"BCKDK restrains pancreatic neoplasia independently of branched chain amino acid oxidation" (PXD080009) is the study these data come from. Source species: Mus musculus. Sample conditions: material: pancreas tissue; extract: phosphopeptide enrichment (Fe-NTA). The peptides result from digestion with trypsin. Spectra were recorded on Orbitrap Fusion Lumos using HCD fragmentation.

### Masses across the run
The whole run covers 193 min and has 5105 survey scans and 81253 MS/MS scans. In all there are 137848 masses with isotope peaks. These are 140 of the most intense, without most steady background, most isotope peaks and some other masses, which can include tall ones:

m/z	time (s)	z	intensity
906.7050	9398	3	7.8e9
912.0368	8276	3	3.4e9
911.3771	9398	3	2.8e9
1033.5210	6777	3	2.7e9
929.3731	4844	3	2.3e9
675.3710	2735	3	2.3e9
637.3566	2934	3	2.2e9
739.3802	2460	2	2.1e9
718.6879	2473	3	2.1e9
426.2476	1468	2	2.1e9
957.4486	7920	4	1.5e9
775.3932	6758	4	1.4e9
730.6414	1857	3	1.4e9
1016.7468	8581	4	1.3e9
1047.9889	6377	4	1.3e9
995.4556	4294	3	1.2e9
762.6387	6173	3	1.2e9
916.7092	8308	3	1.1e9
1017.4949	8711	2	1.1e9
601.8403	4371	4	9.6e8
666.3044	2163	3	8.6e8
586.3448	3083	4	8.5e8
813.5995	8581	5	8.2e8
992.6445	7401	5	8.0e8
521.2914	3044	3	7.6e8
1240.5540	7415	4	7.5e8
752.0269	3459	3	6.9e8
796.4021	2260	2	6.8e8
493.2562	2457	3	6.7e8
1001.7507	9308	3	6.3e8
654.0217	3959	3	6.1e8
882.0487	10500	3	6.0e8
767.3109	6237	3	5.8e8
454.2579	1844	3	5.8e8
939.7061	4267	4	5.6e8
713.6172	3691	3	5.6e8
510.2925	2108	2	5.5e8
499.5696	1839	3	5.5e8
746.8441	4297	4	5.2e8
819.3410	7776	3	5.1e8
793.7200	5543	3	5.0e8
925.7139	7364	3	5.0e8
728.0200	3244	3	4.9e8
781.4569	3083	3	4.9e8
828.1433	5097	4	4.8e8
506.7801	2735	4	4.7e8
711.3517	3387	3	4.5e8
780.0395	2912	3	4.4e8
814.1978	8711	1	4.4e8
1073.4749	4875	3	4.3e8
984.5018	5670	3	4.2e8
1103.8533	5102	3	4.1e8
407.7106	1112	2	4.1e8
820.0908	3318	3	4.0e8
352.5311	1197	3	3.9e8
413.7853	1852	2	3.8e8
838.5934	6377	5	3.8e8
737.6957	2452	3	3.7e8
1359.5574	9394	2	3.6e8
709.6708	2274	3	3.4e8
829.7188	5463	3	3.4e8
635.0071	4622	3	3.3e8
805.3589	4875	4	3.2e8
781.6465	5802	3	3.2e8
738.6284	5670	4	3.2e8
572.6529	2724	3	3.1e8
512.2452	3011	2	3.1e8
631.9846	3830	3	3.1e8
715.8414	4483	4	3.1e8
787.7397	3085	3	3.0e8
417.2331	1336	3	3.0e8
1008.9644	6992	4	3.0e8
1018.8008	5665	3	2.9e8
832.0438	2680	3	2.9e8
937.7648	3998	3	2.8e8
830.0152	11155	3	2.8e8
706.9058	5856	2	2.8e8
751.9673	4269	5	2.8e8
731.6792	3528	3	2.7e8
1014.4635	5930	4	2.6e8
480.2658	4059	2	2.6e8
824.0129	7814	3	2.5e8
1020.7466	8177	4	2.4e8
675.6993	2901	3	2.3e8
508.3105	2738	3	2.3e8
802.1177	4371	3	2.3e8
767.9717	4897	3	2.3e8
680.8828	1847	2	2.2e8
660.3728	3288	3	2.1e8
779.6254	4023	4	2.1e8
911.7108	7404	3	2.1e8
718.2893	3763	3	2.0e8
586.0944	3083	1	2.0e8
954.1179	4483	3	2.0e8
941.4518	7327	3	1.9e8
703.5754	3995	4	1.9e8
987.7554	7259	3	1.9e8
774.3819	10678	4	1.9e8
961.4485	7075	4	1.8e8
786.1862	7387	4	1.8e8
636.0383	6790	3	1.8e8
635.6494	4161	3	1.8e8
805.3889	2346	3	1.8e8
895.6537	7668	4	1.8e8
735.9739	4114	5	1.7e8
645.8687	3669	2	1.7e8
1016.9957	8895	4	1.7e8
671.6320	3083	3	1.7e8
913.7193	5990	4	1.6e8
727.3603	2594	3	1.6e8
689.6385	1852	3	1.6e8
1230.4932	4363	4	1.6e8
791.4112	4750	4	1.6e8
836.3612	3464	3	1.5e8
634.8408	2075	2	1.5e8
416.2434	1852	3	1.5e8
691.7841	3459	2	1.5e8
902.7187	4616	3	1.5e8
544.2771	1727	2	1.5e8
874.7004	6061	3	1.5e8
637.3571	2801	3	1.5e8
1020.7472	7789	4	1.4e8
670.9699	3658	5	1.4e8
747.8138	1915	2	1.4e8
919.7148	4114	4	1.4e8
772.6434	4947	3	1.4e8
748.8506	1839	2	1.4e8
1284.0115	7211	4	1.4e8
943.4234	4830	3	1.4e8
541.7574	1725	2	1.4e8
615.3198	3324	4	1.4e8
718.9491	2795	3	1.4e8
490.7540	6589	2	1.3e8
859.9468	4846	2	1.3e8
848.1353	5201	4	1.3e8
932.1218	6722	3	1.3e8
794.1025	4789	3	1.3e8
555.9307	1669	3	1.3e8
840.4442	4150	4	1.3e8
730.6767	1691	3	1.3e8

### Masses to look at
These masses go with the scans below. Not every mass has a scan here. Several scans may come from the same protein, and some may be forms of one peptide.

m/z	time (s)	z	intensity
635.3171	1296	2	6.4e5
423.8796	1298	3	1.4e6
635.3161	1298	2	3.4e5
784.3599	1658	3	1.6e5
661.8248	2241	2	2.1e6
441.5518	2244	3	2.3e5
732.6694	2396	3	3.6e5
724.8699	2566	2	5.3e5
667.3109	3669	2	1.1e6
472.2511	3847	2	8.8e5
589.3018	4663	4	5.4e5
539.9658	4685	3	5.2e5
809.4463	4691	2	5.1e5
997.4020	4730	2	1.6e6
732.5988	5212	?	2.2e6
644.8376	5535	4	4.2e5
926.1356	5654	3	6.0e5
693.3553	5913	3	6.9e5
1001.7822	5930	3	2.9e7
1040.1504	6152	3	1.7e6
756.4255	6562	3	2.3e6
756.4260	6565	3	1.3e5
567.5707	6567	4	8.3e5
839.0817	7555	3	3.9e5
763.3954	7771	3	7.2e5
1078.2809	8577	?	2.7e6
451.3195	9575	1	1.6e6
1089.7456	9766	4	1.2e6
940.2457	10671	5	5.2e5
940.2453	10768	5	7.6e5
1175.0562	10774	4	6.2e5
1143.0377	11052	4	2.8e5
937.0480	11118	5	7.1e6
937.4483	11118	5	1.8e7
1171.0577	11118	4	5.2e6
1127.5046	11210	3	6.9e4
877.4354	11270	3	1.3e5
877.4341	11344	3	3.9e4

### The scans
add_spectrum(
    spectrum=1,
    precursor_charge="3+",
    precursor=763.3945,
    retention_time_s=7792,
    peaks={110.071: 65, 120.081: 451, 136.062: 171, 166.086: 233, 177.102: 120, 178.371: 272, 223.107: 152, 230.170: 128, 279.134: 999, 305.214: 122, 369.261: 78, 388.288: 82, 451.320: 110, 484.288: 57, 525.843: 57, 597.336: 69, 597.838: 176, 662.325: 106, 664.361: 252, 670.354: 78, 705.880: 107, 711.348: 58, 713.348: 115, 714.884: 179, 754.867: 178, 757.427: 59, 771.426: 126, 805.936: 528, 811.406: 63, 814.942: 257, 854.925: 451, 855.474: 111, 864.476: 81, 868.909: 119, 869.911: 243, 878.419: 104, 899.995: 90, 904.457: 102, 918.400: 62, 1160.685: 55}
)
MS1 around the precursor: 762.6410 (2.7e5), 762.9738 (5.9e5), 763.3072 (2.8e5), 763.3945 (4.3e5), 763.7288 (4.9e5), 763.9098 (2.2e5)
Labelled peaks: y2 at 279.134; b1 2+ at 369.261; b6 2+ at 713.348; b6-H3PO4 2+ at 664.361; b7-H3PO4 2+ at 714.884; b7-H2O 2+ at 754.867; b8-H3PO4 2+ at 771.426; b8-H2O 2+ at 811.406; b9-H3PO4 2+ at 814.942; b9-H2O 2+ at 854.925; b10-H3PO4 2+ at 864.476; b10-H2O 2+ at 904.457; b11-H3PO4 2+ at 899.995; cleaved tag at 305.214
Top candidate: [TMTpro]-K[TMTpro]YS[Phospho]NEDTLSVALPY
Reliability: firm

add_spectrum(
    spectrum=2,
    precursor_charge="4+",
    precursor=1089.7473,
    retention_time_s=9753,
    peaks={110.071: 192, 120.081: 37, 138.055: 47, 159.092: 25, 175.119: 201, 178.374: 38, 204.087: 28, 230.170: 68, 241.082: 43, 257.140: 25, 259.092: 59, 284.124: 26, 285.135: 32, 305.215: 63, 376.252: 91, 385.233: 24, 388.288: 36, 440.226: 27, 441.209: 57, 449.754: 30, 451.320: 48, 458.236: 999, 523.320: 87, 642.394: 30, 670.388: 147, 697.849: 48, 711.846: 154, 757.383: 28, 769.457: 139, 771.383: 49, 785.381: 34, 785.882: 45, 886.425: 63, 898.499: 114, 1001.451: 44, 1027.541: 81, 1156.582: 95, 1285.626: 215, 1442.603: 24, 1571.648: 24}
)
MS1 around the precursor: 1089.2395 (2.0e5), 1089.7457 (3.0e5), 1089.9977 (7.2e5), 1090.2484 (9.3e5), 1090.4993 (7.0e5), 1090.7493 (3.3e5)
Labelled peaks: y1 at 175.119; y4 at 458.236; y7 at 757.383; y8 at 886.425; y9 at 1001.451; b1 at 376.252; b2 at 523.320; b3 at 670.388; b4 at 769.457; b5 at 898.499; b6 at 1027.541; b7 at 1156.582; b8 at 1285.626; b9 2+ at 711.846; b10 2+ at 785.381; y4-H2O at 440.226; y4-NH3 at 441.209; y14-H3PO4 at 1442.603; y15-H3PO4 at 1571.648; a3 at 642.394; int(EE-H2O) at 241.082; int(HF-CO) at 257.140; int(EE) at 259.092; int(ADP) at 284.124; int(HF) at 285.135; imm. H at 110.071; imm. F at 120.081; cleaved tag at 305.215; b10 2+ 13C at 785.882
Top candidate: [TMTpro]-AFFVEEEEHFLQEAEK[TMTpro]DEGAS[Phospho]EDDELADPADR
Reliability: firm

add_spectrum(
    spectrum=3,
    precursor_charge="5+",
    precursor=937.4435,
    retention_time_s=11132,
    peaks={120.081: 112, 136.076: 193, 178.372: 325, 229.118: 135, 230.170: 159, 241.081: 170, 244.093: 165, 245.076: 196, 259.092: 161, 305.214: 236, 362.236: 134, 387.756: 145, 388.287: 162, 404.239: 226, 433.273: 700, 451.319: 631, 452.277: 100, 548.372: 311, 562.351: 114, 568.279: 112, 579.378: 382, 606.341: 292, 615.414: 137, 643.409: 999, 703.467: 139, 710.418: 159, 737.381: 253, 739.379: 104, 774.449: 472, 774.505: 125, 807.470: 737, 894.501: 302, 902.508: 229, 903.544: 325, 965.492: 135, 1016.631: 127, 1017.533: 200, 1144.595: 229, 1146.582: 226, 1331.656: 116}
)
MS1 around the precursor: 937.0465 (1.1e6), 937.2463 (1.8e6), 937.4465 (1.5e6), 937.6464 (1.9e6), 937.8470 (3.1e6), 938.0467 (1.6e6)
Labelled peaks: y1 at 451.319; y2 at 579.378; y3 at 710.418; y4 at 807.470; y4 2+ at 404.239; y5 at 894.501; y7 at 1144.595; b1 at 362.236; b2 at 433.273; b4 at 643.409; b5 at 774.449; b6 at 902.508; b7 at 1017.533; b8 at 1146.582; b10 at 1331.656; y2-NH3 at 562.351; a4 at 615.414; int(LD) at 229.118; int(EE-H2O) at 241.081; int(QD) at 244.093; int(DE) at 245.076; int(EE) at 259.092; imm. Y at 136.076; cleaved tag at 305.214
Top candidate: [TMTpro]-GAPLMQDEGQES[Phospho]LEEELDVLVLDDEGN[Deamidated]QVSYSPMQK[TMTpro] picked at isotope +1
Reliability: fair
Lower-ranked matches: [TMTpro]-GAPLMQDEGQES[Phospho]LEEELDVLVLDDEGNQ[Deamidated]VSYSPMQK[TMTpro] picked at isotope +1 - speculative; [TMTpro]-GAPLMQDEGQES[Phospho]LEEELDVLVLDDEGNQVSYSPMQK[TMTpro] picked at isotope +2 - speculative
A deamidated peptide is hard to tell from a heavier isotope of the unmodified one.

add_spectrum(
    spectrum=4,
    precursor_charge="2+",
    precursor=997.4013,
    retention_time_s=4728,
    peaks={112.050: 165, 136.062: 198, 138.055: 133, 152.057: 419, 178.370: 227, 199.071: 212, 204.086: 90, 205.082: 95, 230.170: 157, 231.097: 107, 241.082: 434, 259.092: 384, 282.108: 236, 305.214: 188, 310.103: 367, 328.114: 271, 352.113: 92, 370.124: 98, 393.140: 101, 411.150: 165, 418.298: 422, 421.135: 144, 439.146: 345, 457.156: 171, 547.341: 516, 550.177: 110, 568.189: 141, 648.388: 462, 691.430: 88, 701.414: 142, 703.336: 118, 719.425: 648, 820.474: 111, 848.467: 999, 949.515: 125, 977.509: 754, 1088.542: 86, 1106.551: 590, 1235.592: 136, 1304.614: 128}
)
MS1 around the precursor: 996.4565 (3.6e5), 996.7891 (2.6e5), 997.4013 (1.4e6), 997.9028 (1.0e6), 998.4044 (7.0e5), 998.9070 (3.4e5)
Labelled peaks: y2 at 205.082; b1 at 418.298; b2 at 547.341; b3 at 648.388; b4 at 719.425; b5 at 848.467; b6 at 977.509; b7 at 1106.551; b8 at 1235.592; b4-H2O at 701.414; b7-H2O at 1088.542; b9-H3PO4 at 1304.614; a4 at 691.430; a5 at 820.474; a6 at 949.515; int(ET) at 231.097; int(EE-H2O) at 241.082; int(EE) at 259.092; cleaved tag at 305.214
Top candidate: [TMTpro]-LETAEEEES[Phospho]EEEAD
Reliability: firm

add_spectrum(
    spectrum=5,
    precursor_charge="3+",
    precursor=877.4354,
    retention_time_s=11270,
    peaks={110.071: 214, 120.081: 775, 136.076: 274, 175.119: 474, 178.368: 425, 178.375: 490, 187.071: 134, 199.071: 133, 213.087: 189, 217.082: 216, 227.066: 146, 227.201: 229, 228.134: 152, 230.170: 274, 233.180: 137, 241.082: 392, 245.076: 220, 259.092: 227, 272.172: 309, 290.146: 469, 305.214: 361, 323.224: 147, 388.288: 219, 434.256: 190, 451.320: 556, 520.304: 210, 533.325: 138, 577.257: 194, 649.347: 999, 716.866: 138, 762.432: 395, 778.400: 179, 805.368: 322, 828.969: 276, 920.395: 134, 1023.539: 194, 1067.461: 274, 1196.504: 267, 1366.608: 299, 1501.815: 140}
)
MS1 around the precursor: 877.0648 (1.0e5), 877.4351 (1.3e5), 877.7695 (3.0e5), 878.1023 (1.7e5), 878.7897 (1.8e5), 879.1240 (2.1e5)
Labelled peaks: y1 at 175.119; y2 at 290.146; y5 at 577.257; y7 at 805.368; y8 at 920.395; y9 at 1067.461; y10 at 1196.504; y12 at 1366.608; b2 at 520.304; b3 at 649.347; b4 at 762.432; b6 at 1023.539; int(AD) at 187.071; int(DE-CO) at 217.082; int(DE-H2O) at 227.066; int(IN) at 228.134; int(DE) at 245.076; imm. F at 120.081; cleaved tag at 305.214
Top candidate: [TMTpro]-NTEINFQLGIEFDEVTADDR
Reliability: firm

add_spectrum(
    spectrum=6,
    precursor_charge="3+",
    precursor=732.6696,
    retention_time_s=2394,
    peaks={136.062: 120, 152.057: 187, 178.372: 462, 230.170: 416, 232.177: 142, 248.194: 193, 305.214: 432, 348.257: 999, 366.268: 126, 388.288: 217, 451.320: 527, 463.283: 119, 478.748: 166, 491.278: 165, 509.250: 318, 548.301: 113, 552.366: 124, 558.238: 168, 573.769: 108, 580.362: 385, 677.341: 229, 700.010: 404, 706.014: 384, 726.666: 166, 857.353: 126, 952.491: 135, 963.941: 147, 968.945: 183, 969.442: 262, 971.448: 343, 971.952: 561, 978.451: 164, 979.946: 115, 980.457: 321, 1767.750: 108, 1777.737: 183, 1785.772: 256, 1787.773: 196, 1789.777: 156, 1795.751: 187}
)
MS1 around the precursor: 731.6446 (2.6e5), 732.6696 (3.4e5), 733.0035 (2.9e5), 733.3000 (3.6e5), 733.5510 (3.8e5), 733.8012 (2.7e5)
Labelled peaks: y1 at 451.320; y2 at 580.362; y5 at 952.491; b2 at 491.278; b3 at 548.301; b4 at 677.341; b7 2+ at 558.238; b7-H3PO4 2+ at 509.250; b8-H3PO4 2+ at 573.769; a2 at 463.283; precursor-H3PO4 3+ at 700.010; precursor-H2O 3+ at 726.666; cleaved tag at 305.214
Top candidate: [TMTpro]-GEGERS[Phospho]DEENEEK[TMTpro]
Reliability: firm

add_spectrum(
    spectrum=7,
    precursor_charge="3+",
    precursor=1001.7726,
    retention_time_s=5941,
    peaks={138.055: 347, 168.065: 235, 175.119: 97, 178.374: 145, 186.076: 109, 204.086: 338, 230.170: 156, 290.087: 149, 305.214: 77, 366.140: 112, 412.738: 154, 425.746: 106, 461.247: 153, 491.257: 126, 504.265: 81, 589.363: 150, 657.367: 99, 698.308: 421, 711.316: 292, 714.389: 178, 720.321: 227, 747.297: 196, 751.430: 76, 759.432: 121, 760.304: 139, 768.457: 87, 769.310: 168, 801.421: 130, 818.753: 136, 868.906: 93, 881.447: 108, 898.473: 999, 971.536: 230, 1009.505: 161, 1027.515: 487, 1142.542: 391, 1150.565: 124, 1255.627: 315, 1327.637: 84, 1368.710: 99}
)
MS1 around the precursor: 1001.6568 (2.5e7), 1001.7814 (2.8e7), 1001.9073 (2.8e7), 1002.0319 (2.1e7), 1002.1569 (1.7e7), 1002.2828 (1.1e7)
Labelled peaks: y1 at 175.119; y4 at 461.247; y6 at 657.367; y7 at 714.389; y8 at 801.421; y9 at 898.473; y10 at 1027.515; y11 at 1142.542; y12 at 1255.627; y13 at 1368.710; b3 at 589.363; y9-NH3 at 881.447; y10-H2O at 1009.505; b5-H3PO4 at 759.432; b11-H3PO4 2+ at 769.310; cleaved tag at 305.214
Top candidate: [TMTpro]-GLNTS[Phospho]HES[Phospho]DDDILDEPSGPVGTQR
Reliability: fair
Lower-ranked matches: [TMTpro]-GLNT[Phospho]SHES[Phospho]DDDILDEPSGPVGTQR - speculative
The doubt is over which residue is modified.

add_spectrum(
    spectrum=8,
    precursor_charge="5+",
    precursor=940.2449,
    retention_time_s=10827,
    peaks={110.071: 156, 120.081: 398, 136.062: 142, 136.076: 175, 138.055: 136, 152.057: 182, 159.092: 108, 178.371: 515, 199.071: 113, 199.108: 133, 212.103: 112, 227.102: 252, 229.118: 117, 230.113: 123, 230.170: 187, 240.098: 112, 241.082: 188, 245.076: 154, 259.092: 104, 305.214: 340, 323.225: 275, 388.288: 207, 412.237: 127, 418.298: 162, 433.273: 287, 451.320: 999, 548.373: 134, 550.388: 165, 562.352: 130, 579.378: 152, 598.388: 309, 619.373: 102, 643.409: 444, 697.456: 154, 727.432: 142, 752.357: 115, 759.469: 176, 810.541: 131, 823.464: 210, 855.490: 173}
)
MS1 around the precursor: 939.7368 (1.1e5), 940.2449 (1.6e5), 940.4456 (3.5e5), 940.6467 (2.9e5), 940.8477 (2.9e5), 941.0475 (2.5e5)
Labelled peaks: y1 at 451.320; y2 at 579.378; y4 at 823.464; y4 2+ at 412.237; b2 at 433.273; b4 at 643.409; y2-NH3 at 562.352; y4-CH4SO at 759.469; imm. Y at 136.076; cleaved tag at 305.214
Top candidate: [TMTpro]-GAPLMQDEGQESLEEELDVLVLDDEGNQVSYS[Phospho]PM[Oxidation]QK[TMTpro]
Reliability: tentative
Lower-ranked matches: [TMTpro]-GAPLMQDEGQESLEEELDVLVLDDEGNQVS[Phospho]YSPM[Oxidation]QK[TMTpro] - speculative
The doubt is over which residue is modified.

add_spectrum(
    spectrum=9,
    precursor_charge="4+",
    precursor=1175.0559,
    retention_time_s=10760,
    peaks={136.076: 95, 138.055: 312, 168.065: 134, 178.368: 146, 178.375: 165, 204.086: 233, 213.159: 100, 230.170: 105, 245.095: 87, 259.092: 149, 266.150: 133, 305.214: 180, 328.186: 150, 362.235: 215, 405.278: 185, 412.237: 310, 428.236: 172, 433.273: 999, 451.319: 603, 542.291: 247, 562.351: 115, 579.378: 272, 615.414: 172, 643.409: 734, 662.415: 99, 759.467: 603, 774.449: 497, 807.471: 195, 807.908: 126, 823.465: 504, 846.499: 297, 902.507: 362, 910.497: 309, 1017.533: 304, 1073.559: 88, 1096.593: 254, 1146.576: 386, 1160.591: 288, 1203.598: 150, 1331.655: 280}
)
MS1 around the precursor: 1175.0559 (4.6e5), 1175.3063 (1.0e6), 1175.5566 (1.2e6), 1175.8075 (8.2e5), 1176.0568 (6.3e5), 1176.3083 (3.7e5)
Labelled peaks: y1 at 451.319; y2 at 579.378; y4 at 823.465; y4 2+ at 412.237; y5 at 910.497; y6 at 1073.559; y7 at 1160.591; b1 at 362.235; b2 at 433.273; b4 at 643.409; b5 at 774.449; b6 at 902.507; b7 at 1017.533; b8 at 1146.576; b9 at 1203.598; b10 at 1331.655; y2-NH3 at 562.351; y3-CH4SO at 662.415; y4-CH4SO at 759.467; y5-CH4SO at 846.499; y7-CH4SO at 1096.593; a2 at 405.278; a4 at 615.414; int(VL) at 213.159; int(PM[Oxidation]) at 245.095; int(EE) at 259.092; int(LDV) at 328.186; imm. Y at 136.076; cleaved tag at 305.214
Top candidate: [TMTpro]-GAPLMQDEGQES[Phospho]LEEELDVLVLDDEGNQVSYSPM[Oxidation]QK[TMTpro]
Reliability: good

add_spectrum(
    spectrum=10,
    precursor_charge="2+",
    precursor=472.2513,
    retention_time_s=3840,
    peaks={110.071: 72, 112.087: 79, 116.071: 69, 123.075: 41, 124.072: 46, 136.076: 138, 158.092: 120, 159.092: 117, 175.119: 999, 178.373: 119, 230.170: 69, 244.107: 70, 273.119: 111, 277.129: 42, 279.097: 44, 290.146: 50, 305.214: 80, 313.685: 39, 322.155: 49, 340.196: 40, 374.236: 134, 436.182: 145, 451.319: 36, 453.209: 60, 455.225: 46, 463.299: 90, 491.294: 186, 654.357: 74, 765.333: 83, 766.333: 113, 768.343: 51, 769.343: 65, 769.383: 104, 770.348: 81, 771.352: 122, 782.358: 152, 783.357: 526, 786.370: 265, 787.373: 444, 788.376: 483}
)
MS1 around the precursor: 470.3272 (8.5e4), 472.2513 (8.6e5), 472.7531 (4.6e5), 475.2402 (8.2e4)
Labelled peaks: none
Top candidate: no peptide assigned

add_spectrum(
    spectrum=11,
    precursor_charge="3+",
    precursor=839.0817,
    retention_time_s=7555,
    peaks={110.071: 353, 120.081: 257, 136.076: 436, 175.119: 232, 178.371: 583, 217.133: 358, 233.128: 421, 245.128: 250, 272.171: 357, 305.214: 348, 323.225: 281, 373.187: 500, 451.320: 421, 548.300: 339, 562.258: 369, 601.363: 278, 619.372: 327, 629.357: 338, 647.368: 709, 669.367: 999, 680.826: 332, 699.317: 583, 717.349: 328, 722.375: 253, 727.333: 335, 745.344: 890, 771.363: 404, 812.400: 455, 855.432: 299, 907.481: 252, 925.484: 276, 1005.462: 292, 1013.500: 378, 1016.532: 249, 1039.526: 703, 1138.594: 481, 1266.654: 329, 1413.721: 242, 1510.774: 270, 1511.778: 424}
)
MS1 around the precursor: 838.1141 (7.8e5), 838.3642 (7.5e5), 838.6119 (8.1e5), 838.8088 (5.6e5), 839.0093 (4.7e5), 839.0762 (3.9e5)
Labelled peaks: y1 at 175.119; y5 at 562.258; y6 at 699.317; y7 at 812.400; y8 at 925.484; y9 at 1039.526; y10 at 1138.594; y11 at 1266.654; y12 at 1413.721; y13 at 1510.774; b4 at 745.344; b6 at 1005.462; b3-H3PO4 at 548.300; b4-H3PO4 at 647.368; b4-H2O at 727.333; b6-H3PO4 at 907.481; a4 at 717.349; int(PF-CO) at 217.133; int(PF) at 245.128; int(PFQ) at 373.187; imm. H at 110.071; imm. F at 120.081; imm. Y at 136.076; cleaved tag at 305.214; y13 13C at 1511.778
Top candidate: [TMTpro]-SS[Phospho]SVPYPFQVNLLHNSEGR
Reliability: fair
Lower-ranked matches: [TMTpro]-S[Phospho]SSVPYPFQVNLLHNSEGR - speculative; [TMTpro]-SSS[Phospho]VPYPFQVNLLHNSEGR - speculative
The doubt is over which residue is modified.

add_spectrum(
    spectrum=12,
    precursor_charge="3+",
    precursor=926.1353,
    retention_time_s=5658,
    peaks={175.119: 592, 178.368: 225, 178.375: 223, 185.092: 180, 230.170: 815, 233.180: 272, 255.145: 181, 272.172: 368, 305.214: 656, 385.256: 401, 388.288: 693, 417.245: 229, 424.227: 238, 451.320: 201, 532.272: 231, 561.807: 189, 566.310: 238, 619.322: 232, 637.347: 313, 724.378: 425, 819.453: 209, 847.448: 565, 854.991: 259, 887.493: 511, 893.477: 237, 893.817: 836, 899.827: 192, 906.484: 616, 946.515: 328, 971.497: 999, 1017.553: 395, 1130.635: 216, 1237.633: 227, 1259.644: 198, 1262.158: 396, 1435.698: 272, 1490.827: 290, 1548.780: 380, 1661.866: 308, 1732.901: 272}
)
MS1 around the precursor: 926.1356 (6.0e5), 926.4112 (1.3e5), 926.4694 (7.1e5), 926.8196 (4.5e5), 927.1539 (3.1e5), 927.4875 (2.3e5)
Labelled peaks: y1 at 175.119; y6 2+ at 561.807; y7 at 1237.633; y7 2+ at 619.322; b2 at 185.092; b5 at 847.448; b5 2+ at 424.227; b6 at 946.515; b7 at 1017.553; b8 at 1130.635; y9-H3PO4 at 1435.698; y10-H3PO4 at 1548.780; y11-H3PO4 at 1661.866; y12-H3PO4 at 1732.901; a5 at 819.453; precursor-H3PO4 3+ at 893.477; cleaved tag at 305.214
Top candidate: [Acetyl]-AADDK[TMTpro]VAILT[Phospho]DDEEEQK[TMTpro]R
Reliability: firm

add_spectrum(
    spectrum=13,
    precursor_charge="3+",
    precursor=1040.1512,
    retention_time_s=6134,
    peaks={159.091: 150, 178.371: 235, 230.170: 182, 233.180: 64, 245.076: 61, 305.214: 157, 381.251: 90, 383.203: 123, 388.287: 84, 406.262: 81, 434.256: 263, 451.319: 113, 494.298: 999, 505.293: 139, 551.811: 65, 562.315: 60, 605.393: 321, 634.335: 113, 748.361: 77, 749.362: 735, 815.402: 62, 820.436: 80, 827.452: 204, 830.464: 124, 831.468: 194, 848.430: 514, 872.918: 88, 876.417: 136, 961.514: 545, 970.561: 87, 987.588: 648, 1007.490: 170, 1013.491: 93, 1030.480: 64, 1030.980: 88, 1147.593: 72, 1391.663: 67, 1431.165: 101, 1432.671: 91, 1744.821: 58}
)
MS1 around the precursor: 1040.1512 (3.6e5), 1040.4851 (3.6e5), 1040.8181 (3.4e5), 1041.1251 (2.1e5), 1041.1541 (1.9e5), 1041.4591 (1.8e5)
Labelled peaks: y1 at 451.319; y3 at 605.393; y4 2+ at 381.251; y6 at 987.588; y6 2+ at 494.298; y7 2+ at 551.811; b1 at 434.256; b2 at 505.293; b3 at 634.335; b4 at 749.362; b5 at 848.430; b6 at 961.514; b7 at 1147.593; b9 at 1391.663; y6-NH3 at 970.561; y12-H3PO4 2+ at 815.402; y13-H3PO4 at 1744.821; y13-H3PO4 2+ at 872.918; y15-H3PO4 2+ at 1030.480; a1 at 406.262; a5 at 820.436; precursor-H3PO4 3+ at 1007.490; int(ED) at 245.076; int(PER) at 383.203; imm. W at 159.091; cleaved tag at 305.214; y15-H3PO4 2+ 13C at 1030.980
Top candidate: [TMTpro]-EAEDVIWEDS[Phospho]EAEEDPERPGK[TMTpro]
Reliability: firm

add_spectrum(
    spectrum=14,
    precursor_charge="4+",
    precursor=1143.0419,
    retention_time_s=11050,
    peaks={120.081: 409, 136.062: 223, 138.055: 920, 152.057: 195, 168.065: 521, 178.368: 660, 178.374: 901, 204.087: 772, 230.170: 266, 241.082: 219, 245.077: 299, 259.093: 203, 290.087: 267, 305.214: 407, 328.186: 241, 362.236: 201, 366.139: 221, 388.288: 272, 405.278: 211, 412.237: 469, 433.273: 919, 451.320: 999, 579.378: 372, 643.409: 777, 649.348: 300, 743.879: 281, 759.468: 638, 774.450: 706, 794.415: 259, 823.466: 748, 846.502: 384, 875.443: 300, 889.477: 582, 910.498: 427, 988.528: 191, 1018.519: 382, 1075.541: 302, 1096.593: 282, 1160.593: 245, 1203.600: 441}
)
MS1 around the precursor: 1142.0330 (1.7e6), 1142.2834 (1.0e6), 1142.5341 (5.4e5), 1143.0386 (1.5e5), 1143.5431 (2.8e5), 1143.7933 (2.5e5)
Against scan 9, the neutral mass is about 128.06 Da lighter. Shared peaks include that scan's y1, y2, y4, y4 2+, y5 and y7. Moved by the same mass: that scan's b6 to 774.450 (b4 here), b7 to 889.477 (b5 here), b8 to 1018.519 (b6 here), b9 to 1075.541 (b7 here), b10 to 1203.600 (b8 here).
Labelled peaks: y1 at 451.320; y2 at 579.378; y4 at 823.466; y4 2+ at 412.237; y5 at 910.498; y7 at 1160.593; b4 at 774.450; b5 at 889.477; b6 at 1018.519; b7 at 1075.541; b8 at 1203.600; y4-CH4SO at 759.468; y5-CH4SO at 846.502; y7-CH4SO at 1096.593; int(LDV) at 328.186; cleaved tag at 305.214
Top candidate: [TMTpro]-PLMQDEGQES[Phospho]LEEELDVLVLDDEGNQVSYSPM[Oxidation]QK[TMTpro]
Reliability: fair
Lower-ranked matches: [TMTpro]-PLMQDEGQES[Phospho]LEEELDVLVLDDEGNQVSYSP[Oxidation]MQK[TMTpro] - speculative
The doubt is over which residue is modified.

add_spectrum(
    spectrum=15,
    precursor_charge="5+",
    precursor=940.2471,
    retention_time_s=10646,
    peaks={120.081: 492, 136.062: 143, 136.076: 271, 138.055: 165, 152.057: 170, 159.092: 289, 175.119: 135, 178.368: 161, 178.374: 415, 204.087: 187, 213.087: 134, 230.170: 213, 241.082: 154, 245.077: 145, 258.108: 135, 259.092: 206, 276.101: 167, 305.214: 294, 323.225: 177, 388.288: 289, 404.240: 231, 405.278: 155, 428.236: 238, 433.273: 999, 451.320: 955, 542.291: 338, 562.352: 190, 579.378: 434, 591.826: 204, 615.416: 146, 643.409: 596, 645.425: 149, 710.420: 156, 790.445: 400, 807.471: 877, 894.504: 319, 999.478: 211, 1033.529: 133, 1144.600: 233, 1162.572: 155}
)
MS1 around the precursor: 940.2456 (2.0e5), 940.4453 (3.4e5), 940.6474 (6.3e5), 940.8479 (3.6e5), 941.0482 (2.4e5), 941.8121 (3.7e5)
Same neutral mass as scan 9, at another charge, but 2 min earlier. A modification may sit on another residue here, which would move the fragments between the two sites. The peaks in common include that scan's b2, b4, y1 and y2.
Labelled peaks: y1 at 451.320; y2 at 579.378; y3 at 710.420; y4 at 807.471; y4 2+ at 404.240; y5 at 894.504; y7 at 1144.600; b2 at 433.273; b4 at 643.409; b5 at 790.445; b7 at 1033.529; b8 at 1162.572; y2-NH3 at 562.352; y15-NH3 2+ at 999.478; a2 at 405.278; a4 at 615.416; int(EE-H2O) at 241.082; int(DE) at 245.077; int(QE) at 258.108; int(EE) at 259.092; int(M[Oxidation]Q) at 276.101; imm. Y at 136.076; cleaved tag at 305.214
Top candidate: [TMTpro]-GAPLM[Oxidation]QDEGQES[Phospho]LEEELDVLVLDDEGNQVSYSPMQK[TMTpro]
Reliability: fair
Lower-ranked matches: [TMTpro]-GAPLM[Oxidation]QDEGQESLEEELDVLVLDDEGNQVS[Phospho]YSPMQK[TMTpro] - speculative
The doubt is over which residue is modified.

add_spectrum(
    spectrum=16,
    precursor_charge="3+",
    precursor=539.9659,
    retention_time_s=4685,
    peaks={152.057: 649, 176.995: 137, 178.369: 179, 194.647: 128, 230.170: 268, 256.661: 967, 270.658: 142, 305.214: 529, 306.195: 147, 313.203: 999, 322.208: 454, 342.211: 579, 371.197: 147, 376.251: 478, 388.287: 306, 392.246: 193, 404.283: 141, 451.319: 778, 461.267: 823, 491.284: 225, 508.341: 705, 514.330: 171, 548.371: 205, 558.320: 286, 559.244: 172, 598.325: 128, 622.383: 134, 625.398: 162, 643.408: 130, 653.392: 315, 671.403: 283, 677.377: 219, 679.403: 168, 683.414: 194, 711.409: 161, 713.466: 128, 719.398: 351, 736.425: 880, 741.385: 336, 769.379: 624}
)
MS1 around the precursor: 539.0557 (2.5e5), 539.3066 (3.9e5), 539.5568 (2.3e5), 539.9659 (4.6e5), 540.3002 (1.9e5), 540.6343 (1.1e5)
Labelled peaks: y1 at 451.319; y2 at 508.341; y3 at 622.383; y4 at 679.403; y5 at 736.425; b1 at 392.246; b2 at 559.244; b4 at 769.379; y5-NH3 at 719.398; b2-H3PO4 at 461.267; b3-H3PO4 at 558.320; b4-H3PO4 at 671.403; a4 at 741.385; cleaved tag at 305.214
Top candidate: [TMTpro]-SS[Phospho]PLLGGNGK[TMTpro]
Reliability: firm

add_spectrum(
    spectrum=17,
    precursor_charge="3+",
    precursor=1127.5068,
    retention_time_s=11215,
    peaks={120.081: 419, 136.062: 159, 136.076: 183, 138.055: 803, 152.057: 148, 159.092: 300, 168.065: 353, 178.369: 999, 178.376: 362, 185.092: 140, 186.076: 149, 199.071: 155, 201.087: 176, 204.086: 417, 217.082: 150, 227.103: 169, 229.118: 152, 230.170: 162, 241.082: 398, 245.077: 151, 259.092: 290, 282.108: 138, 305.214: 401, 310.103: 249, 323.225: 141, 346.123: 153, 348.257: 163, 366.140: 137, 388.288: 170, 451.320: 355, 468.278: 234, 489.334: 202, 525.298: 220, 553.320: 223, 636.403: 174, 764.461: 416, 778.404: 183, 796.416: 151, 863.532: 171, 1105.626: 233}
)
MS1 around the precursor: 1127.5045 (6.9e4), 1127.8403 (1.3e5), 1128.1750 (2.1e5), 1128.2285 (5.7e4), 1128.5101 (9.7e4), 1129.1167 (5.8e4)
Labelled peaks: b2 at 489.334; b3 at 636.403; b4 at 764.461; b5 at 863.532; b7 at 1105.626; a1 at 348.257; imm. F at 120.081; imm. W at 159.092; cleaved tag at 305.214
Top candidate: [TMTpro]-ALFQVNQWLTWLETAEEEES[Phospho]EEEAD
Reliability: tentative
Lower-ranked matches: [TMTpro]-ALFQVNQWLTWLET[Phospho]AEEEESEEEAD - speculative; [TMTpro]-ALFQVNQWLT[Phospho]WLETAEEEESEEEAD - speculative
The doubt is over which residue is modified.

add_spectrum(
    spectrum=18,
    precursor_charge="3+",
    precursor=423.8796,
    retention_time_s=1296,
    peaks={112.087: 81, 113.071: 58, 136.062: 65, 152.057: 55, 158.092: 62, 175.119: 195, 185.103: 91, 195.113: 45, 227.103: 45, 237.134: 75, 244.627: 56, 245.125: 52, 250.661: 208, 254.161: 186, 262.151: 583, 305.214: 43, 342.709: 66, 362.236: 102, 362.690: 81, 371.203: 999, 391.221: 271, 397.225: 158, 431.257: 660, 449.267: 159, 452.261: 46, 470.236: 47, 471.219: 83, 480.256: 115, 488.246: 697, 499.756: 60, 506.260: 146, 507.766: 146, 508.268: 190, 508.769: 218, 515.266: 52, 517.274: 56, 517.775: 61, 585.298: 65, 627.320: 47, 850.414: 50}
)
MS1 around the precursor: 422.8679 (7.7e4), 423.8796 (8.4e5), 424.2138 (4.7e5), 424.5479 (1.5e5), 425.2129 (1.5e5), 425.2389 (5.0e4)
Labelled peaks: y1 at 175.119; y2 at 262.151; y4 at 488.246; y4 2+ at 244.627; y6 2+ at 371.203; b1 at 362.236; y1-NH3 at 158.092; y2-NH3 at 245.125; y4-H2O at 470.236; y4-NH3 at 471.219; y5-NH3 at 627.320; y6-NH3 2+ at 362.690; b2-H3PO4 at 431.257; b4-H3PO4 2+ at 342.709; precursor-H3PO4 3+ at 391.221; int(PE) at 227.103; int(PR) at 254.161; int(PRPE) at 480.256; imm. R-NH3 at 112.087; cleaved tag at 305.214
Top candidate: [TMTpro]-GS[Phospho]PRPESR
Reliability: firm

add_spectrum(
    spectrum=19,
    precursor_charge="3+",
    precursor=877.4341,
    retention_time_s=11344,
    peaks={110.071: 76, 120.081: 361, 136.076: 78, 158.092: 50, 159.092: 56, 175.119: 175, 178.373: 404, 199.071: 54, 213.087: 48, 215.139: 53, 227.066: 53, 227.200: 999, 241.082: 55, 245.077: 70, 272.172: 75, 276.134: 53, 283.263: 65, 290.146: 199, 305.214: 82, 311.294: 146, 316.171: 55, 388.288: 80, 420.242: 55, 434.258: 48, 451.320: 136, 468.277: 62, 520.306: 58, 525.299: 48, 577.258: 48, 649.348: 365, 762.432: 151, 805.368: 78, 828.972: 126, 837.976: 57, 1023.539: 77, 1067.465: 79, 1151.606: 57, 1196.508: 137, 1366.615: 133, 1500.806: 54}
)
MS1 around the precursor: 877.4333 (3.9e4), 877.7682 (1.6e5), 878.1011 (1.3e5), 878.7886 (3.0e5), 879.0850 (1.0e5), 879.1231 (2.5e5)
The same precursor as scan 5. The peaks in common include that scan's b6, y1, y2, y5, y7, y9, y10 and y12.
Labelled peaks: y1 at 175.119; y2 at 290.146; y5 at 577.258; y7 at 805.368; y9 at 1067.465; y10 at 1196.508; y12 at 1366.615; b2 at 520.306; b3 at 649.348; b4 at 762.432; b6 at 1023.539; b7 at 1151.606; y1-NH3 at 158.092; imm. F at 120.081; cleaved tag at 305.214
Top candidate: [TMTpro]-NTEINFQLGIEFDEVTADDR
Reliability: firm

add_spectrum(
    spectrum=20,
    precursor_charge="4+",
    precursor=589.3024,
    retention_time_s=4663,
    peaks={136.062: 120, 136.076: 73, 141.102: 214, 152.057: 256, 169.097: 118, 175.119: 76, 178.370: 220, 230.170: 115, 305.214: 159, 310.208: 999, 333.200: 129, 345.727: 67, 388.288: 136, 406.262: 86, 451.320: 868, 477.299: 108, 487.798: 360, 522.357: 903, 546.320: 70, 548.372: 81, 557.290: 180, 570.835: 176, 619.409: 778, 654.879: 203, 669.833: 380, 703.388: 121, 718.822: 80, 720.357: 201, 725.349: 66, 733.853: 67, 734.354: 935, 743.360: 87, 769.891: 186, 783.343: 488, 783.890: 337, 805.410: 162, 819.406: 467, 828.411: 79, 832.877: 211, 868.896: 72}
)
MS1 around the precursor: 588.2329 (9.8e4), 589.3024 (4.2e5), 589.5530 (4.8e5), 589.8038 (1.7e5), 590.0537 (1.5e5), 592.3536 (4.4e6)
Labelled peaks: y1 at 451.320; y2 at 522.357; y3 at 619.409; y3 2+ at 310.208; y4 2+ at 345.727; b1 at 406.262; b2 at 477.299; b10 2+ at 718.822; b11 2+ at 783.343; b12 2+ at 832.877; b3-H3PO4 at 546.320; b10-H3PO4 2+ at 669.833; b11-H3PO4 2+ at 734.354; b12-H3PO4 2+ at 783.890; b13-H3PO4 2+ at 819.406; int(AP-CO) at 141.102; int(AP) at 169.097; cleaved tag at 305.214
Top candidate: [TMTpro]-TAS[Phospho]FSESRADEVAPAK[TMTpro]
Reliability: fair
Lower-ranked matches: [TMTpro]-TASFS[Phospho]ESRADEVAPAK[TMTpro] - speculative; [TMTpro]-TASFSES[Phospho]RADEVAPAK[TMTpro] - speculative
The doubt is over which residue is modified.

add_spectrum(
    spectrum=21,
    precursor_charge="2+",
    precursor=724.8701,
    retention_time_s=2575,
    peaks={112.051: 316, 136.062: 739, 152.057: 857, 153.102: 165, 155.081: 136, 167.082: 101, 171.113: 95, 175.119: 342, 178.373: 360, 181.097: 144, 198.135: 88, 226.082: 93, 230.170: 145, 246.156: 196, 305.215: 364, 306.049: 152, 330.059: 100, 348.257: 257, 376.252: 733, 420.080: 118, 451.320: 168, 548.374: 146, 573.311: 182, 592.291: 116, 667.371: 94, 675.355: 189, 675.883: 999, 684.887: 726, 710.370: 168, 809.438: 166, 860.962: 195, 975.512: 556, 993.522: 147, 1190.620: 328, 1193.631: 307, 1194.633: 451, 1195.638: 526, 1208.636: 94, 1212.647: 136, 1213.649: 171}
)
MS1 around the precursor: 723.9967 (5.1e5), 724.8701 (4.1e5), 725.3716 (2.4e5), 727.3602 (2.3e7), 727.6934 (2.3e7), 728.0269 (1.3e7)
Labelled peaks: y1 at 175.119; y7 at 573.311; y8 at 710.370; y9 at 809.438; b1 at 376.252; y11-H3PO4 at 975.512; a1 at 348.257; precursor-H3PO4 2+ at 675.883; cleaved tag at 305.215
Top candidate: [TMTpro]-APS[Phospho]VHGGAGGVR
Reliability: good

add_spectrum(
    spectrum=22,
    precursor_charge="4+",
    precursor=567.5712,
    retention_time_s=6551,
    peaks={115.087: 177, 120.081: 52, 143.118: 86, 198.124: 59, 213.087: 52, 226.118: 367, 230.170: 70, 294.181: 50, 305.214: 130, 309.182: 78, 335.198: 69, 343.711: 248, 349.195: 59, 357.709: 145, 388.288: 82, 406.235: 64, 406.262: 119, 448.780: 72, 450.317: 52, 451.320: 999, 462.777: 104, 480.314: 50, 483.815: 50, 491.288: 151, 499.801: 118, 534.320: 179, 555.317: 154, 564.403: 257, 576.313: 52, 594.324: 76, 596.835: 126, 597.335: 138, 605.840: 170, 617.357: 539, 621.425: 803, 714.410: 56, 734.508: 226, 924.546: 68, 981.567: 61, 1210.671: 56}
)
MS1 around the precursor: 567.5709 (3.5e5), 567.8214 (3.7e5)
Labelled peaks: y1 at 451.320; y2 at 564.403; y3 at 621.425; y4 at 734.508; y6 2+ at 480.314; b1 at 406.262; b2 at 534.320; b3-H3PO4 at 617.357; b4-H3PO4 at 714.410; b6-H3PO4 at 924.546; b7-H3PO4 at 981.567; b9-H3PO4 at 1210.671; int(PQ-CO) at 198.124; int(PQ) at 226.118; int(PPLGQT) at 594.324; cleaved tag at 305.214
Top candidate: [TMTpro]-TQT[Phospho]PPLGQTPQLGLK[TMTpro]
Reliability: firm

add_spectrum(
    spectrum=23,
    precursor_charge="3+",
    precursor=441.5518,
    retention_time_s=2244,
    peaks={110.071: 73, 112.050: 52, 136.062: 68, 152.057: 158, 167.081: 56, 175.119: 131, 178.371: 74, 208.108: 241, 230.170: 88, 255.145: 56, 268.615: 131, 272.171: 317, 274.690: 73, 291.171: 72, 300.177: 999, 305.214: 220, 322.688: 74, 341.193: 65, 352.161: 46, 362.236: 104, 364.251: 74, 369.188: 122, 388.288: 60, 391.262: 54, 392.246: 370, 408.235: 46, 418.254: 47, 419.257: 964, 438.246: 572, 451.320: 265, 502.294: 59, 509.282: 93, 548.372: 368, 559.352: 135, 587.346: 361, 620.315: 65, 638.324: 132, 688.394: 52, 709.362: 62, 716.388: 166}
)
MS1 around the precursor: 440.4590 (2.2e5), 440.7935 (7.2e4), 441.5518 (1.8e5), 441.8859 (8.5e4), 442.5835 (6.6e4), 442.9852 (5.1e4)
Labelled peaks: y1 at 175.119; y2 at 272.171; y4 2+ at 268.615; b1 at 362.236; b2 at 419.257; b4 at 587.346; b5 at 716.388; y2-NH3 at 255.145; y3-H3PO4 at 341.193; y4-H3PO4 at 438.246; y5-H3PO4 at 509.282; y6-H3PO4 at 638.324; y7-H3PO4 at 709.362; a2 at 391.262; a4 at 559.352; a5 at 688.394; cleaved tag at 305.214
Top candidate: [TMTpro]-GGPAEAPS[Phospho]PR
Reliability: firm

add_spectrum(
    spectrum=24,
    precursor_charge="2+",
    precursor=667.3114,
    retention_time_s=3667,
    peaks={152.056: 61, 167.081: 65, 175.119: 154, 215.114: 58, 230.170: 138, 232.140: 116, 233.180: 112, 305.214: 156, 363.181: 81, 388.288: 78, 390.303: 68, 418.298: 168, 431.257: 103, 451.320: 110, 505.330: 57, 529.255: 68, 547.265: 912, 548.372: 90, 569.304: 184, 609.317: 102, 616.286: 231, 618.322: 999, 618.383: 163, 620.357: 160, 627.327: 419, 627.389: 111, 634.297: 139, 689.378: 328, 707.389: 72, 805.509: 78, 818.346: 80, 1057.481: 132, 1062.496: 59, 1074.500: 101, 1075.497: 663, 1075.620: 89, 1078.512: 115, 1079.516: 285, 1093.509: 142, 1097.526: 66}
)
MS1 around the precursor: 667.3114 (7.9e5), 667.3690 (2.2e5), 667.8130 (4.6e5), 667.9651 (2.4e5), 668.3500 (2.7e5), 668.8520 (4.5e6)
Labelled peaks: y1 at 175.119; y2 at 232.140; y3 at 363.181; y5 at 547.265; b1 at 418.298; b2 at 505.330; b3 at 620.357; y2-NH3 at 215.114; y5-H2O at 529.255; y6-H3PO4 at 616.286; y8-H3PO4 at 818.346; b4-H3PO4 at 689.378; a1 at 390.303; precursor-H3PO4 2+ at 618.322; cleaved tag at 305.214
Top candidate: [TMTpro]-LSDS[Phospho]PSMGR
Reliability: good

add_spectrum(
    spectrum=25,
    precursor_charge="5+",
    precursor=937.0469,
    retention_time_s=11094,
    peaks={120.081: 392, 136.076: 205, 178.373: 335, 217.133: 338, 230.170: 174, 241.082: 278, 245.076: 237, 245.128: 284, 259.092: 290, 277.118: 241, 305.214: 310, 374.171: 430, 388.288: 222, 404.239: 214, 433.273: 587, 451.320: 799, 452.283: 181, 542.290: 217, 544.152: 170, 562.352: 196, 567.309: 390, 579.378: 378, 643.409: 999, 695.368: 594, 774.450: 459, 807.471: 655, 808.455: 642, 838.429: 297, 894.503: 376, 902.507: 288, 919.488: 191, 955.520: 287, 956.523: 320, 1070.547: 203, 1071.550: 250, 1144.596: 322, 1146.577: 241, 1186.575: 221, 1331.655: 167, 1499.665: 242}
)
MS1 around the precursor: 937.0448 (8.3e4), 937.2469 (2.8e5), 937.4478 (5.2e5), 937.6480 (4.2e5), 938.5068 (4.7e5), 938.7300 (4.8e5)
Against scan 9, this peptide measures about 16.00 Da lighter. Recurring here: scan 9's b2, b4, b5, b6, b8, b10, y1 and y2. Moved by the same mass, divided by the ion's charge: that scan's y4 to 807.471, y4 2+ to 404.239, y5 to 894.503, y7 to 1144.596.
Labelled peaks: y1 at 451.320; y2 at 579.378; y4 at 807.471; y4 2+ at 404.239; y5 at 894.503; y7 at 1144.596; b2 at 433.273; b4 at 643.409; b5 at 774.450; b6 at 902.507; b8 at 1146.577; b10 at 1331.655; y2-NH3 at 562.352; b9-NH3 at 1186.575; int(EE-H2O) at 241.082; int(DE) at 245.076; int(EE) at 259.092; imm. Y at 136.076; cleaved tag at 305.214
Top candidate: [TMTpro]-GAPLMQDEGQES[Phospho]LEEELDVLVLDDEGNQVSYSPMQK[TMTpro]
Reliability: good

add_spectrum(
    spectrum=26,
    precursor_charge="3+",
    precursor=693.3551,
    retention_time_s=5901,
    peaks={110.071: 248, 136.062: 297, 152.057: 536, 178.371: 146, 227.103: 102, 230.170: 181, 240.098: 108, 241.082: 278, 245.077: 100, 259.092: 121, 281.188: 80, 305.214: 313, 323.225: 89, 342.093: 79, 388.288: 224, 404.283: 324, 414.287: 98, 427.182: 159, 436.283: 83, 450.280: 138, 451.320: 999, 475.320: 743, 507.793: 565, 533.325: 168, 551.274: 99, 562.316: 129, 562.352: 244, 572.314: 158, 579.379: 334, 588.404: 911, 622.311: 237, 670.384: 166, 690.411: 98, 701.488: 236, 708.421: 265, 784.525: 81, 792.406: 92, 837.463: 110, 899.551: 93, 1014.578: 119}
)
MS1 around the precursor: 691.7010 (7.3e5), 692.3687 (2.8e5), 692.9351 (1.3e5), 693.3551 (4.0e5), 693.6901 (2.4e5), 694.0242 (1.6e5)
Labelled peaks: y1 at 451.320; y2 at 579.379; y3 at 708.421; y4 at 837.463; b1 at 404.283; b2 at 475.320; b3 at 588.404; b4 at 701.488; y2-NH3 at 562.352; y3-H2O at 690.411; b5-H3PO4 at 784.525; b6-H3PO4 at 899.551; b7-H3PO4 at 1014.578; int(EE-H2O) at 241.082; int(DE) at 245.077; int(EE) at 259.092; cleaved tag at 305.214
Top candidate: [TMTpro]-VAILT[Phospho]DDEEEQK[TMTpro]
Reliability: firm

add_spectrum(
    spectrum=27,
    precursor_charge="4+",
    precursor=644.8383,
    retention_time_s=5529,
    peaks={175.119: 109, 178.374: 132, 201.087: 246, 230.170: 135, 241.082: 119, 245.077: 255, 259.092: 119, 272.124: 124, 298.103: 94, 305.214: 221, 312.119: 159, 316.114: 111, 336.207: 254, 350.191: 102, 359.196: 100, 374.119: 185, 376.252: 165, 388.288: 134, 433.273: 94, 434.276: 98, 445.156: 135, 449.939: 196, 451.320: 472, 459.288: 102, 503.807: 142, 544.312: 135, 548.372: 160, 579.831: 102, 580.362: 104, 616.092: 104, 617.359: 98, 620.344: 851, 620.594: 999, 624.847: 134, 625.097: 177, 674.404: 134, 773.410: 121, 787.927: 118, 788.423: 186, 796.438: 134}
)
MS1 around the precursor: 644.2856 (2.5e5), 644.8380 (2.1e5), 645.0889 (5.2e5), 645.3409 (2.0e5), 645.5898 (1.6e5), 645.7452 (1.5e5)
Labelled peaks: y1 at 175.119; y5 2+ at 503.807; y5 3+ at 336.207; y8 2+ at 674.404; y8 3+ at 449.939; y10 2+ at 796.438; b1 at 376.252; y10-NH3 2+ at 787.927; b6-H3PO4 at 788.423; precursor-H3PO4 4+ at 620.344; cleaved tag at 305.214; precursor-H3PO4 4+ 13C at 620.594
Top candidate: [TMTpro]-AQS[Phospho]SGAVEDILDRENK[TMTpro]R
Reliability: tentative
Lower-ranked matches: [TMTpro]-AQSS[Phospho]GAVEDILDRENK[TMTpro]R - speculative
The doubt is over which residue is modified.

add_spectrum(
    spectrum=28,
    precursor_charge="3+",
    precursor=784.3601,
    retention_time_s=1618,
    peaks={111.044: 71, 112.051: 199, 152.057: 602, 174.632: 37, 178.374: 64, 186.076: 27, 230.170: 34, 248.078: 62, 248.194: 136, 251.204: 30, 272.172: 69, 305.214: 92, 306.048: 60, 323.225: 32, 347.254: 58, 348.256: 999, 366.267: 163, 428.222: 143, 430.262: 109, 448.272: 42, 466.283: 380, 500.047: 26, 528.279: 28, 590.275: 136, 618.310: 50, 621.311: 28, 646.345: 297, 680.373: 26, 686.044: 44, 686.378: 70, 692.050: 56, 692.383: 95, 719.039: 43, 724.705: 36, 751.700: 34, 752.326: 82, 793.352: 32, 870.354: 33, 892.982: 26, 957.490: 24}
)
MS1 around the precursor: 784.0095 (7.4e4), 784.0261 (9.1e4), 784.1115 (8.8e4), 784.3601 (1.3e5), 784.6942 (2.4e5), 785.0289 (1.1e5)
Labelled peaks: none
Top candidate: no reliable match

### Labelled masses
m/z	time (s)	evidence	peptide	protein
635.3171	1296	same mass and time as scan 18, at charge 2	[TMTpro]-GS[Phospho]PRPESR	Tmem245
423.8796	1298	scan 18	[TMTpro]-GS[Phospho]PRPESR	Tmem245
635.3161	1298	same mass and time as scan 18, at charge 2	[TMTpro]-GS[Phospho]PRPESR	Tmem245
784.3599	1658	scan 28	unlabelled	-
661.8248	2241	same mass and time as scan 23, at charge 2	[TMTpro]-GGPAEAPS[Phospho]PR	Tmem245
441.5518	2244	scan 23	[TMTpro]-GGPAEAPS[Phospho]PR	Tmem245
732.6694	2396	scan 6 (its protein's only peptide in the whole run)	[TMTpro]-GEGERS[Phospho]DEENEEK[TMTpro]	Polr3g (rests on one peptide)
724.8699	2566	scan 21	[TMTpro]-APS[Phospho]VHGGAGGVR	Krt23 (or a close relative), a contaminant
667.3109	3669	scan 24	[TMTpro]-LSDS[Phospho]PSMGR	Pcdh7
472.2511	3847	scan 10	unlabelled	-
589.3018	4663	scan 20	[TMTpro]-TAS[Phospho]FSESRADEVAPAK[TMTpro] (site uncertain)	Acly
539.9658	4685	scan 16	[TMTpro]-SS[Phospho]PLLGGNGK[TMTpro]	Krt23 (or a close relative), a contaminant
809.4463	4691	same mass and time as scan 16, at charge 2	[TMTpro]-SS[Phospho]PLLGGNGK[TMTpro]	Krt23 (or a close relative), a contaminant
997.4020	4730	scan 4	[TMTpro]-LETAEEEES[Phospho]EEEAD	Eif4g2
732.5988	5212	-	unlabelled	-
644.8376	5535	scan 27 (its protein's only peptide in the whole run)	[TMTpro]-AQS[Phospho]SGAVEDILDRENK[TMTpro]R (site uncertain)	Bet1l (rests on one peptide)
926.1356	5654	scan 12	[Acetyl]-AADDK[TMTpro]VAILT[Phospho]DDEEEQK[TMTpro]R	Mfsd6
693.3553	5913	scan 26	[TMTpro]-VAILT[Phospho]DDEEEQK[TMTpro]	Mfsd6
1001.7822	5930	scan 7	[TMTpro]-GLNTS[Phospho]HES[Phospho]DDDILDEPSGPVGTQR (site uncertain)	Arhgef16
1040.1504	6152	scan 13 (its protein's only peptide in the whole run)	[TMTpro]-EAEDVIWEDS[Phospho]EAEEDPERPGK[TMTpro]	Rnaseh2a (rests on one peptide)
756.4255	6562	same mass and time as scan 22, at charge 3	[TMTpro]-TQT[Phospho]PPLGQTPQLGLK[TMTpro]	Eif4g2
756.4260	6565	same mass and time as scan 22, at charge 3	[TMTpro]-TQT[Phospho]PPLGQTPQLGLK[TMTpro]	Eif4g2
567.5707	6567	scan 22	[TMTpro]-TQT[Phospho]PPLGQTPQLGLK[TMTpro]	Eif4g2
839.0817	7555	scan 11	[TMTpro]-SS[Phospho]SVPYPFQVNLLHNSEGR (site uncertain)	Arhgef16
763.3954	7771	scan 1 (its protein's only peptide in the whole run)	[TMTpro]-K[TMTpro]YS[Phospho]NEDTLSVALPY	Eef1g (rests on one peptide)
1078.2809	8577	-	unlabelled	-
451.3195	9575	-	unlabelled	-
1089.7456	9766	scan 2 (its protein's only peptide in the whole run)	[TMTpro]-AFFVEEEEHFLQEAEK[TMTpro]DEGAS[Phospho]EDDELADPADR	Rnf187 (rests on one peptide)
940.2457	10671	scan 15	[TMTpro]-GAPLM[Oxidation]QDEGQES[Phospho]LEEELDVLVLDDEGNQVSYSPMQK[TMTpro] (site uncertain)	Ctnnd1
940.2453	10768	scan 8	[TMTpro]-GAPLMQDEGQESLEEELDVLVLDDEGNQVSYS[Phospho]PM[Oxidation]QK[TMTpro] (only a guess)	Ctnnd1, if the peptide is right
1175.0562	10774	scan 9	[TMTpro]-GAPLMQDEGQES[Phospho]LEEELDVLVLDDEGNQVSYSPM[Oxidation]QK[TMTpro]	Ctnnd1
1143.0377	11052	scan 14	[TMTpro]-PLMQDEGQES[Phospho]LEEELDVLVLDDEGNQVSYSPM[Oxidation]QK[TMTpro] (site uncertain)	Ctnnd1
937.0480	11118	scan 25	[TMTpro]-GAPLMQDEGQES[Phospho]LEEELDVLVLDDEGNQVSYSPMQK[TMTpro]	Ctnnd1
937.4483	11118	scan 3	[TMTpro]-GAPLMQDEGQES[Phospho]LEEELDVLVLDDEGN[Deamidated]QVSYSPMQK[TMTpro] picked at isotope +1 (uncertain)	Ctnnd1
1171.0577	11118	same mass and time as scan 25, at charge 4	[TMTpro]-GAPLMQDEGQES[Phospho]LEEELDVLVLDDEGNQVSYSPMQK[TMTpro]	Ctnnd1
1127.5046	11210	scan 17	[TMTpro]-ALFQVNQWLTWLETAEEEES[Phospho]EEEAD (only a guess)	Eif4g2, if the peptide is right
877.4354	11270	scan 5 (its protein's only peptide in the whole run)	[TMTpro]-NTEINFQLGIEFDEVTADDR	Fabp3 (rests on one peptide)
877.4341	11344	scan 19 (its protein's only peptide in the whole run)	[TMTpro]-NTEINFQLGIEFDEVTADDR	Fabp3 (rests on one peptide)

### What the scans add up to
- Scans 3, 9, 14, 15 and 25: 2 peptides of Catenin delta 1 (Ctnnd1, E9Q8Z8). These scans cover residues 931-966 of its 967 residues. Scan 8 may belong here too.
- Scans 4 and 22: 2 peptides of Eukaryotic translation initiation factor 4 gamma 2 (Eif4g2, Q62448). These scans cover residues 505-519 and 893-906 of its 906 residues. Scan 17 may belong here too.
- Scans 7 and 11: 2 peptides of Rho guanine nucleotide exchange factor 16 (Arhgef16, Q3U5C8). These scans cover residues 227-250 and 580-598 of its 713 residues.
- Scans 12 and 26: 2 peptides of Major facilitator superfamily domain-containing protein 6 (Mfsd6, Q8CBH5). These scans cover residues 2-19 of its 775 residues.
- Scans 16 and 21: 2 peptides of Keratin, type I cytoskeletal 23 (Krt23, Q99PS0), a common contaminant. These scans cover residues 31-42 and 64-73 of its 422 residues.
- Scans 18 and 23: 2 peptides of Transmembrane protein 245 (Tmem245, B1AZA5). These scans cover residues 5-22 of its 876 residues.